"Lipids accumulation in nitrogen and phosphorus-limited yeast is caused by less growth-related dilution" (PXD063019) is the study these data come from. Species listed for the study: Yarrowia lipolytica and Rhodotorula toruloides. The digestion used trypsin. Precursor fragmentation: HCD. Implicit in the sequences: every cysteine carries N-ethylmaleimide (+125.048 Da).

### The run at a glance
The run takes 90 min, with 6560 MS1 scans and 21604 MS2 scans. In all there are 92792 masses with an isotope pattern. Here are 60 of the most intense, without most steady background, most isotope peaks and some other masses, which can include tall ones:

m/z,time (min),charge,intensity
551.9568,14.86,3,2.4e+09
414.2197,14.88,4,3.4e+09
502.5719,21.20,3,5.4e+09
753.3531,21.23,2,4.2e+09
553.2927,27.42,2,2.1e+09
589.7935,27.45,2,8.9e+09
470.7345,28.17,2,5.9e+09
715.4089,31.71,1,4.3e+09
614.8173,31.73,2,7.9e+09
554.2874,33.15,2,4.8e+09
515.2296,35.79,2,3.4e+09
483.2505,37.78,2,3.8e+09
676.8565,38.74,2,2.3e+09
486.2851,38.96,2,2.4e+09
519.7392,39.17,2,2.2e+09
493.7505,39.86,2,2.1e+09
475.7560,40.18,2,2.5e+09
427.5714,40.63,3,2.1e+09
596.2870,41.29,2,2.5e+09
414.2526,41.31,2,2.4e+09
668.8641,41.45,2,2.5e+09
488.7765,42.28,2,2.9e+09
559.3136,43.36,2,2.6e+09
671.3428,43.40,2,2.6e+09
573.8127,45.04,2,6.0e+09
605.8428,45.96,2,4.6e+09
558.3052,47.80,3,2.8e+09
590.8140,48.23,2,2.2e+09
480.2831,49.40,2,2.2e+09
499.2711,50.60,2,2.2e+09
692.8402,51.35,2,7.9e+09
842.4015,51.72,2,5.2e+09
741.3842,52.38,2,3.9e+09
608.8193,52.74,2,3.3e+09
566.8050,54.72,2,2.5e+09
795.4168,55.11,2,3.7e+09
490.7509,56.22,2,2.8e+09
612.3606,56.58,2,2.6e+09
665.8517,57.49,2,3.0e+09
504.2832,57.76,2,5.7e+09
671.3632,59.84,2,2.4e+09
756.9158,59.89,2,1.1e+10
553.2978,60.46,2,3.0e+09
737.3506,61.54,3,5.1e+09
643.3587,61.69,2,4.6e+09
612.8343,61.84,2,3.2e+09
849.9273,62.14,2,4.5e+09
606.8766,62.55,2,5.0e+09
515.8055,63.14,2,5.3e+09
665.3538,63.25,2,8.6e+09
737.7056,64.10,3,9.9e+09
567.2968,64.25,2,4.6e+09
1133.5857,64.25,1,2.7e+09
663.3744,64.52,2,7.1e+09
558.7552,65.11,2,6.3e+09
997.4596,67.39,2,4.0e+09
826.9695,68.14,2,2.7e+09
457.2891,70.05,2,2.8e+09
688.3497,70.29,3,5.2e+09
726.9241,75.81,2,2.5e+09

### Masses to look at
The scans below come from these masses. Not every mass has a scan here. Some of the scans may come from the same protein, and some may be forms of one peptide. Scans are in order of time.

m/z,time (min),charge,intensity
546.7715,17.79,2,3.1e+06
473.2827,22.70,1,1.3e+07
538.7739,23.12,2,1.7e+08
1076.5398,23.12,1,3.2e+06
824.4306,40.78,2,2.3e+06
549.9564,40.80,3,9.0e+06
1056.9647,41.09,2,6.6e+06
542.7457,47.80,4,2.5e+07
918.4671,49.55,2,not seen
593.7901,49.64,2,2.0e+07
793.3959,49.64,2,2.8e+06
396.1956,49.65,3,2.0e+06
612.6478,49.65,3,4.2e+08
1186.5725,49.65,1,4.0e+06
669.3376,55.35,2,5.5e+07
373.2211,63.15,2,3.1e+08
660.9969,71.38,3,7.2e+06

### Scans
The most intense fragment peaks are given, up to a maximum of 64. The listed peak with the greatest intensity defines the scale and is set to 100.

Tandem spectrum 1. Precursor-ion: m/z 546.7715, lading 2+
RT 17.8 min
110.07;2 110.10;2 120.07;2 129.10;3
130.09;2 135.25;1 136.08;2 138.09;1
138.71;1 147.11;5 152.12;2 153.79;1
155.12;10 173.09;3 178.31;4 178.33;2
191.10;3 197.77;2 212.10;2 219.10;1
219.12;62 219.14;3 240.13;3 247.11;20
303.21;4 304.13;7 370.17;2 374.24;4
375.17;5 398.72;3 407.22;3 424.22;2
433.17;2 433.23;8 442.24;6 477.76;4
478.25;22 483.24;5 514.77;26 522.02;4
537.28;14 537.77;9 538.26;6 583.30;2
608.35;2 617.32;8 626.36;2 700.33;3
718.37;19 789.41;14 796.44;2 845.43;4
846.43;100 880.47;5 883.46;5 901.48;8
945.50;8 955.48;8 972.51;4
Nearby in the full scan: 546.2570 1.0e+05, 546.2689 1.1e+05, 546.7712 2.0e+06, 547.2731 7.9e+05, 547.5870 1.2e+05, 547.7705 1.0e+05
Best candidate: M(ox)VGATNEAGVK
Estimated probability: 99%
Alternatives: none close
Protein: Thioredoxin (Rt10032_c07g3221, A0A511KIE5)
Fragment matches: y9 846.43 | a2 219.12 | parent-CH4SO++ 514.77 | b2 247.11 | y7 718.37 | y8 789.41 | parent-H2O++ 537.77 | y6 617.32 | y10 945.50 | b3 304.13 | parent-NH3++ 538.26 | b4 375.17 | y1 147.11 | y4 374.24 | y3 303.21 | int AT 173.09 | b3-CH4SO 240.13 | y1-H2O 129.10 | y1-NH3 130.09

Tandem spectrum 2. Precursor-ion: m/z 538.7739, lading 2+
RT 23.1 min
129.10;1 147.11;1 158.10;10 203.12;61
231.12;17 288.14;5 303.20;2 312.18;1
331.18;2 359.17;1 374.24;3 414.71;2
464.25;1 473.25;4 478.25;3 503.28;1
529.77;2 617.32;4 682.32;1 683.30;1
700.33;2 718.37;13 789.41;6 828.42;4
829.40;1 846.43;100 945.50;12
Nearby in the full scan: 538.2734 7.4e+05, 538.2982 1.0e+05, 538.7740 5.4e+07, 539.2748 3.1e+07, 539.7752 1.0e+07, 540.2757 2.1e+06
Relative to scan 1, the neutral mass is about 16.00 Da lighter. The peaks in common include scan 1's y1, y3, y4, y6, y7, y8, y9 and y10. Moved by the same mass: scan 1's b2 to 231.12, b3 to 288.14, b4 to 359.17.
Best candidate: MVGATNEAGVK
Estimated probability: 99%
Alternatives: none close
Protein: Thioredoxin (Rt10032_c07g3221, A0A511KIE5)
Fragment matches: y9 846.43 | a2 203.12 | b2 231.12 | y7 718.37 | y10 945.50 | y8 789.41 | b3 288.14 | y10++ 473.25 | y9-H2O 828.42 | y6 617.32 | y4 374.24 | y3 303.20 | y9-H2O++ 414.71 | parent-H2O++ 529.77 | a4 331.18 | y5 503.28 | y1 147.11 | b4 359.17 | y9-NH3 829.40 | y10-H2O++ 464.25 | y1-H2O 129.10

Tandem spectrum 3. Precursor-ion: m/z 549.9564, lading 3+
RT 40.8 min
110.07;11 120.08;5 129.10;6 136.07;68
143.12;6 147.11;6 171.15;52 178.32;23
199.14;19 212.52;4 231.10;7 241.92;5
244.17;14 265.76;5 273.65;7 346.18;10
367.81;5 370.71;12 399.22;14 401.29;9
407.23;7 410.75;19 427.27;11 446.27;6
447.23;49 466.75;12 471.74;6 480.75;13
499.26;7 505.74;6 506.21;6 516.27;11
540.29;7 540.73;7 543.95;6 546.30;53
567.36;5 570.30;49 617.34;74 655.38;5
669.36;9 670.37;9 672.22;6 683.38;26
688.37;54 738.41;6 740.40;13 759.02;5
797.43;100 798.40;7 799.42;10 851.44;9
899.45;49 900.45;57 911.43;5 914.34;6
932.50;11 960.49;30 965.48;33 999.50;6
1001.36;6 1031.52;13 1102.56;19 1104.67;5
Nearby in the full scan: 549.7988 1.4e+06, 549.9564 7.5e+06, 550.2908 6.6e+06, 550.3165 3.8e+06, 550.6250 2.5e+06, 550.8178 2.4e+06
Best candidate: REVNALGGYAAVTNGR
Estimated probability: 99%
Alternatives: none close
Protein: [histone H3]-trimethyl-L-lysine(4) demethylase (FGENESH: predicted gene_7.265, A0A0K3CE53)
Fragment matches: b8 797.43 | y6 617.34 | imm. Y 136.07 | y7 688.37 | y5 546.30 | b5 570.30 | y4 447.23 | y10 965.48 | b9 960.49 | b6 683.38 | b11 1102.56 | b8++ 399.22 | b7 740.40 | b9++ 480.75 | b10 1031.52 | b7++ 370.71 | a9 932.50 | b10++ 516.27 | y3 346.18 | y8 851.44 | b4 499.26 | y5++ 273.65 | parent-H2O+++ 543.95 | b9-H2O++ 471.74 | a6 655.38

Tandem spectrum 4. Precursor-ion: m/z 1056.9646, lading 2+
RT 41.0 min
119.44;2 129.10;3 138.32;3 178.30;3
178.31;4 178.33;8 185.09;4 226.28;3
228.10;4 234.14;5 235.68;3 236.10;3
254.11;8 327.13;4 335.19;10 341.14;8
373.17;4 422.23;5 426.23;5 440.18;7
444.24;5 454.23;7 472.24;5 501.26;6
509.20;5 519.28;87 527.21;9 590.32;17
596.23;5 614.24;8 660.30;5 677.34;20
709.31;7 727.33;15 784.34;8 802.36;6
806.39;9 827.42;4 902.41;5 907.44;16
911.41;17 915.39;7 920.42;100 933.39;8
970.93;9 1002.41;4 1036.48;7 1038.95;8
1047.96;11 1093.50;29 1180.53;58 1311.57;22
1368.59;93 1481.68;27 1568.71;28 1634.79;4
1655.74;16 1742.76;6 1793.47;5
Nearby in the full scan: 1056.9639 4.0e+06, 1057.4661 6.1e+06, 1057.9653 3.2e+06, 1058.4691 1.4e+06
Best candidate: N(deam)GTPSSSLGMSGETESAPSTSK
Estimated probability: 90%
Alternatives: none close
Protein: [histone H3]-trimethyl-L-lysine(4) demethylase (FGENESH: predicted gene_7.265, A0A0K3CE53)
Fragment matches: y19++ 920.42 | y14 1368.59 | y5 519.28 | y12 1180.53 | y11 1093.50 | y16 1568.71 | y15 1481.68 | y13 1311.57 | y7 677.34 | y6 590.32 | y19-H2O++ 911.41 | y9 907.44 | y17 1655.74 | b8-H2O 727.33 | parent-H2O++ 1047.96 | y3 335.19 | y8 806.39 | b6-H2O 527.21 | y20++ 970.93 | b9-H2O 784.34 | b7-H2O 614.24 | b10-H2O 915.39 | y10 1036.48 | b5-H2O 440.18 | y18 1742.76 | y5-H2O 501.26 | b9 802.36 | y2 234.14 | y4 422.23 | int PSSSL 472.24 | int TPSS 373.17 | int PS 185.09 | y1-H2O 129.10

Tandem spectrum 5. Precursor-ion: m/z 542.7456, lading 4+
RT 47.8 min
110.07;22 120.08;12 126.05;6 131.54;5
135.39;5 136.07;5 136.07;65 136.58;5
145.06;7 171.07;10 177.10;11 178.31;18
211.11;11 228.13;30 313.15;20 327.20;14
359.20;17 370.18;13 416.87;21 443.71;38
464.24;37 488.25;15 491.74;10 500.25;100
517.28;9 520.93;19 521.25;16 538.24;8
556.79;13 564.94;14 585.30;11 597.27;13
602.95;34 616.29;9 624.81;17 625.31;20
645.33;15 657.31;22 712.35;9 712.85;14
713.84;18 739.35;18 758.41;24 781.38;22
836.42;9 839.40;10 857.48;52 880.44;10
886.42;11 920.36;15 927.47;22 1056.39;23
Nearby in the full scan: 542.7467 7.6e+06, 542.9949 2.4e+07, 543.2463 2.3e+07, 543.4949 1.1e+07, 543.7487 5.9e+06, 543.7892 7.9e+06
Best candidate: none found

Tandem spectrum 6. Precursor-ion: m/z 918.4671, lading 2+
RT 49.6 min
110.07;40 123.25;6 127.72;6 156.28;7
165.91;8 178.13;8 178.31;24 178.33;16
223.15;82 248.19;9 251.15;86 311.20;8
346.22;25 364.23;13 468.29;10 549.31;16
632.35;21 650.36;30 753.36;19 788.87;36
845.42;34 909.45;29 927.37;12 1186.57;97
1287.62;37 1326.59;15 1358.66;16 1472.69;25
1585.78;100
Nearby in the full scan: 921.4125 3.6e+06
Best candidate: HILNATPEDFETHAIK
Estimated probability: 99%
Alternatives: none close
Protein: Thioredoxin (Rt10032_c07g3221, A0A511KIE5)
Fragment matches: y14 1585.78 | y10 1186.57 | b2 251.15 | a2 223.15 | imm. H 110.07 | y11 1287.62 | b14++ 788.87 | b15++ 845.42 | b6 650.36 | parent-H2O++ 909.45 | y13 1472.69 | b3-H2O 346.22 | b6-H2O 632.35 | b13++ 753.36 | y12 1358.66 | b5 549.31 | b3 364.23 | y4 468.29

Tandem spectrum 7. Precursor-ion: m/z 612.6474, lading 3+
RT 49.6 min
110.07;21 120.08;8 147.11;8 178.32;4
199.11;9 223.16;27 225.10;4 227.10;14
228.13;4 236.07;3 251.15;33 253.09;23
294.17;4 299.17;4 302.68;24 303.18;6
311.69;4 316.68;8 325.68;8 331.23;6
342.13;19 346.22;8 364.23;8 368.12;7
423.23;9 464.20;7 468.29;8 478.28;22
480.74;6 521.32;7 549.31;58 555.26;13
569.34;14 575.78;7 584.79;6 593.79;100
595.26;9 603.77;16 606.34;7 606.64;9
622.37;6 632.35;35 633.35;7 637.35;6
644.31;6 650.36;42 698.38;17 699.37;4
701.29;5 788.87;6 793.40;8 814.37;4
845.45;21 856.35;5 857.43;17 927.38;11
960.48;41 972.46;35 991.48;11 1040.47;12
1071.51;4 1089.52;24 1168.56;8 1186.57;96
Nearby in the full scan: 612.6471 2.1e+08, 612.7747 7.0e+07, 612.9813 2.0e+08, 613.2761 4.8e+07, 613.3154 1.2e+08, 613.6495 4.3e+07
Same neutral mass as scan 6, at another charge and at about the same time. Shared peaks include that scan's b2, b3, b5, b6, b14++, y4 and y10.
Best candidate: HILNATPEDFETHAIK
Estimated probability: 99%
Alternatives: none close
Protein: Thioredoxin (Rt10032_c07g3221, A0A511KIE5)
Fragment matches: y10++ 593.79 | y10 1186.57 | b5 549.31 | b6 650.36 | y8 960.48 | b6-H2O 632.35 | b2 251.15 | a2 223.16 | y9 1089.52 | b4 478.28 | imm. H 110.07 | y7 845.45 | int PED 342.13 | y6 698.38 | y5 569.34 | int PE 227.10 | b9 991.48 | int TP 199.11 | y7++ 423.23 | parent-H2O+++ 606.64 | y1 147.11 | b3 364.23 | y10-H2O 1168.56 | b3-H2O 346.22 | imm. F 120.08 | b6-H2O++ 316.68 | y14++ 793.40 | b6++ 325.68 | y4 468.29 | a5 521.32 | y11++ 644.31 | y8++ 480.74 | a6 622.37 | y10-H2O++ 584.79 | y3 331.23 | b14++ 788.87 | int LN 228.13 | y9-H2O 1071.51 | int LNA 299.17
Looks chimeric with: DHDGYYWIR (2+), giving b2 253.09 | b3 368.12 | y4 637.35 | y6 857.43 | y7 972.46

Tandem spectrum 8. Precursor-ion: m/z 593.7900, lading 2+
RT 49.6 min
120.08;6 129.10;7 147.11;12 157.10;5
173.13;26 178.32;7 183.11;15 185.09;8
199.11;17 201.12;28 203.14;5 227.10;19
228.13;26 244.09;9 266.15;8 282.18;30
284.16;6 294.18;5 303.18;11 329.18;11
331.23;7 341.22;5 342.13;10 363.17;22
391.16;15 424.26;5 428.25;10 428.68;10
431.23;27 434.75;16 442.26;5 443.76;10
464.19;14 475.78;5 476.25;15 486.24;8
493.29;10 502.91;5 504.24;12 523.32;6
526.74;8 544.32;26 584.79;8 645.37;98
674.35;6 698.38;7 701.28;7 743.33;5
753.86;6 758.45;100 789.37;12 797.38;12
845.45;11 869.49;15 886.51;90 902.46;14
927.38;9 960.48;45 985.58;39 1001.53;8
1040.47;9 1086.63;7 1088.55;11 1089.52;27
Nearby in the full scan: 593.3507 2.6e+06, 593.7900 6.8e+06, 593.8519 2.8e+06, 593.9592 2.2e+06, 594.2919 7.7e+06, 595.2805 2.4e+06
Relative to scan 7, this peptide measures about 649.35 Da lighter. The two peak together, so the shorter may have broken off the longer in the ion source. Shared peaks include that scan's y1, y3, y6, y7, y8 and y9. Moved by the same mass, divided by the ion's charge: scan 7's b9 to 342.13 (b3 here), b14++ to 464.19 (b8++ here).
Best candidate: PEDFETHAIK
Estimated probability: 99%
Alternatives: none close
Protein: Thioredoxin (Rt10032_c07g3221, A0A511KIE5)
Fragment matches: y8 960.48 | y9 1089.52 | b2 227.10 | a2 199.11 | b8++ 464.19 | y1 147.11 | y7 845.45 | b7++ 428.68 | b3 342.13 | b8 927.38 | b9 1040.47 | parent-H2O++ 584.79 | y6 698.38 | y1-H2O 129.10 | y3 331.23 | imm. F 120.08

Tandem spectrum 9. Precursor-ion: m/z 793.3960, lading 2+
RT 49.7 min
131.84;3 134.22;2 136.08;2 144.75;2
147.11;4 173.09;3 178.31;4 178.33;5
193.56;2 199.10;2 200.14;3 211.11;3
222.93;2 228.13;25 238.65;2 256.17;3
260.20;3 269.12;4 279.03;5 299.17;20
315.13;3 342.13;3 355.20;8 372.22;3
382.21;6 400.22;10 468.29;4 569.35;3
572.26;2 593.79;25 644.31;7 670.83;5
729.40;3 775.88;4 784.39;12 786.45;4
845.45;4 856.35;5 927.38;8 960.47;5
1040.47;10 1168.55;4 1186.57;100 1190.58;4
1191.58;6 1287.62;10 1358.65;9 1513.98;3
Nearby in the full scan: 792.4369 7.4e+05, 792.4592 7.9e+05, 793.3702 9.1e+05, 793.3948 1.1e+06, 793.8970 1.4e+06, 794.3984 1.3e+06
Against scan 6, the neutral mass is about 250.14 Da lighter. Recurring here: that scan's y4, y10, y11 and y12. Moved by the same mass: that scan's b5 to 299.17 (b3 here), b6 to 400.22 (b4 here).
Best candidate: LNATPEDFETHAIK
Estimated probability: 99%
Alternatives: none close
Protein: Thioredoxin (Rt10032_c07g3221, A0A511KIE5)
Fragment matches: y10 1186.57 | y10++ 593.79 | b2 228.13 | b3 299.17 | parent-H2O++ 784.39 | b4 400.22 | y11 1287.62 | y12 1358.65 | y11++ 644.31 | b4-H2O 382.21 | y12-H2O++ 670.83 | y8 960.47 | y1 147.11 | y10-H2O 1168.55 | y4 468.29 | y7 845.45 | y5 569.35 | y2 260.20 | int AT 173.09 | int PED 342.13 | a4 372.22 | a2 200.14 | b2-NH3 211.11

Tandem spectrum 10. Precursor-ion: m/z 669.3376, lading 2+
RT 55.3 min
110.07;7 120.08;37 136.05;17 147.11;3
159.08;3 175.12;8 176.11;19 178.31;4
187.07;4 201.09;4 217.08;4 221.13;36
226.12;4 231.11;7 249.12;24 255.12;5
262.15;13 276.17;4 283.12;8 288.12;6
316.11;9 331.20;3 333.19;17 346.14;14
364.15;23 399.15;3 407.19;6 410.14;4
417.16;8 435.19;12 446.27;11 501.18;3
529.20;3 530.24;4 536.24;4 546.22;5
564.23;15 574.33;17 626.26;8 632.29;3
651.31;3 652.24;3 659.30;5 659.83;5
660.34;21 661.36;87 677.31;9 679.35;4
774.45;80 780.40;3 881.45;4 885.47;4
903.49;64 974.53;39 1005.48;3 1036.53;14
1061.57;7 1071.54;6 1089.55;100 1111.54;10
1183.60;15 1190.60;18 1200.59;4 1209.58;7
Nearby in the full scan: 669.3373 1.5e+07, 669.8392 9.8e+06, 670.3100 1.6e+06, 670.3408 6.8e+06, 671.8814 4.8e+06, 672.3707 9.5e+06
Best candidate: FTDAELSQLASR
Estimated probability: 99%
Alternatives: none close
Protein: [histone H3]-trimethyl-L-lysine(4) demethylase (FGENESH: predicted gene_7.265, A0A0K3CE53)
Fragment matches: y10 1089.55 | y6 661.36 | y7 774.45 | y8 903.49 | y9 974.53 | imm. F 120.08 | a2 221.13 | b2 249.12 | b3 364.15 | parent-H2O++ 660.34 | y11 1190.60 | y3 333.19 | y5 574.33 | b5 564.23 | b3-H2O 346.14 | y2 262.15 | b4 435.19 | y4 446.27 | int DAE 316.11 | b6 677.31 | y1 175.12 | int TDAE 417.16 | b2-H2O 231.11 | y10-H2O 1071.54 | a4 407.19 | int TDA 288.12 | b5-H2O 546.22 | b6-H2O 659.30 | int AE 201.09 | a5 536.24 | int TD 217.08 | int DA 187.07 | y8-H2O 885.47 | int AS 159.08 | b9 1005.48

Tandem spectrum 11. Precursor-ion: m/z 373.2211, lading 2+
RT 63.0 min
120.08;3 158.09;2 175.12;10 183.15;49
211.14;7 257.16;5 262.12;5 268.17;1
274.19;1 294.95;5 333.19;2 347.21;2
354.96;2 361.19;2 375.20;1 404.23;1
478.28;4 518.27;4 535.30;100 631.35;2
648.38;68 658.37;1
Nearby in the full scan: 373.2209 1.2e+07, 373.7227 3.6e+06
Best candidate: APVGFVR
Estimated probability: 35%
Alternatives: PIAAAFR 15%; PAVGFVR 5%; none of these 45%
Protein: Uncharacterized protein (FGENESH: predicted gene_18.77, A0A0K3CSQ5), if the peptide is right
Fragment matches for the leading candidate: y1 175.12 | y2-NH3 257.16 | y4 478.28 | imm. F 120.08 | y1-NH3 158.09 | y3-NH3 404.23 | b3 268.17 | y2 274.19

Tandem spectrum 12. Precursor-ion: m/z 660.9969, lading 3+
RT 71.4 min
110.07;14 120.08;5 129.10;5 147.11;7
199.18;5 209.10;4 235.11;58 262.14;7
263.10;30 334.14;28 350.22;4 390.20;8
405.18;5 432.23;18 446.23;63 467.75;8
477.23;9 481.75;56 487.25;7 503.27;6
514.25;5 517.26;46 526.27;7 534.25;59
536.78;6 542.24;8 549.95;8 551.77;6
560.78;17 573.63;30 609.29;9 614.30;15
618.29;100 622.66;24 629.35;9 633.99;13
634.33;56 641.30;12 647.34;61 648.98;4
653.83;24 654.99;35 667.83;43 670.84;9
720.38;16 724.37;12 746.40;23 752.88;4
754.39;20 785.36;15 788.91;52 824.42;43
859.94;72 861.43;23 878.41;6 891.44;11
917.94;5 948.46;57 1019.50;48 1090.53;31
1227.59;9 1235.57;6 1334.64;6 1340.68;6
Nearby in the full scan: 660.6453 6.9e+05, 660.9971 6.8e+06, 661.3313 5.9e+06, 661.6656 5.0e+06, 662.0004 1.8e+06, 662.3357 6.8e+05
Best candidate: DFAAHVLHAASDVIGSGADK
Estimated probability: 99%
Alternatives: none close
Protein: RHTO0S08e01464g1_1 (RHTO0S_08e01464g, A0A061B1R1)
Fragment matches: b12++ 618.29 | y18++ 859.94 | b8++ 446.23 | y7 647.34 | y6 534.25 | a2 235.11 | y10 948.46 | b9++ 481.75 | y16++ 788.91 | y11 1019.50 | b10++ 517.26 | y17++ 824.42 | b13++ 667.83 | parent-H2O+++ 654.99 | y12 1090.53 | b2 263.10 | y18+++ 573.63 | b3 334.14 | y19+++ 622.66 | y8 746.40 | y9 861.43 | b7 754.39 | b11++ 560.78 | y15++ 720.38 | y13++ 614.30 | imm. H 110.07 | b14++ 724.37 | b6 641.30 | b8 891.44 | y5 477.23 | y14++ 670.84 | y13 1227.59 | b12-H2O++ 609.29 | y4 390.20 | b5 542.24 | y17+++ 549.95 | y2 262.14 | y1 147.11 | y14 1340.68 | b12 1235.57 | b13 1334.64 | b11-H2O++ 551.77 | imm. F 120.08 | y1-H2O 129.10 | b4 405.18 | b19++ 917.94 | int AH 209.10 | b15++ 752.88 | int HVL 350.22

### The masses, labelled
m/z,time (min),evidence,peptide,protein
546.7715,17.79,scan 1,M(ox)VGATNEAGVK,Thioredoxin (A0A511KIE5)
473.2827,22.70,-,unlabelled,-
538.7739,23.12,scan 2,MVGATNEAGVK,Thioredoxin (A0A511KIE5)
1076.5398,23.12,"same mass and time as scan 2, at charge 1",MVGATNEAGVK,Thioredoxin (A0A511KIE5)
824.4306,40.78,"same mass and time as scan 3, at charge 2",REVNALGGYAAVTNGR,[histone H3]-trimethyl-L-lysine(4) demethylase (A0A0K3CE53)
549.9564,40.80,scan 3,REVNALGGYAAVTNGR,[histone H3]-trimethyl-L-lysine(4) demethylase (A0A0K3CE53)
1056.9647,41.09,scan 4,N(deam)GTPSSSLGMSGETESAPSTSK,[histone H3]-trimethyl-L-lysine(4) demethylase (A0A0K3CE53)
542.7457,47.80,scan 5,unlabelled,-
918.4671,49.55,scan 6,HILNATPEDFETHAIK,Thioredoxin (A0A511KIE5)
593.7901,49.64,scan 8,PEDFETHAIK,Thioredoxin (A0A511KIE5)
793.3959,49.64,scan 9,LNATPEDFETHAIK,Thioredoxin (A0A511KIE5)
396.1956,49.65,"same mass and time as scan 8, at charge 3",PEDFETHAIK,Thioredoxin (A0A511KIE5)
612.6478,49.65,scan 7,HILNATPEDFETHAIK,Thioredoxin (A0A511KIE5)
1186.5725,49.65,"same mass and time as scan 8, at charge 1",PEDFETHAIK,Thioredoxin (A0A511KIE5)
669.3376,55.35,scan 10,FTDAELSQLASR,[histone H3]-trimethyl-L-lysine(4) demethylase (A0A0K3CE53)
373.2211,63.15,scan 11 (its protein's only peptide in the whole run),APVGFVR (only a guess),"Uncharacterized protein (A0A0K3CSQ5), if the peptide is right (rests on one peptide)"
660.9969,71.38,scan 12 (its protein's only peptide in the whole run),DFAAHVLHAASDVIGSGADK,RHTO0S08e01464g1_1 (A0A061B1R1) (rests on one peptide)

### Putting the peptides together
- Scans 1, 2, 6, 7, 8 and 9: 4 peptides of Thioredoxin (Rt10032_c07g3221, A0A511KIE5). These scans cover residues 25-40 and 111-121 of its 130 residues.
- Scans 3, 4 and 10: 3 peptides of [histone H3]-trimethyl-L-lysine(4) demethylase (FGENESH: predicted gene_7.265, A0A0K3CE53). These scans cover residues 36-57, 270-285 and 855-866 of its 1045 residues.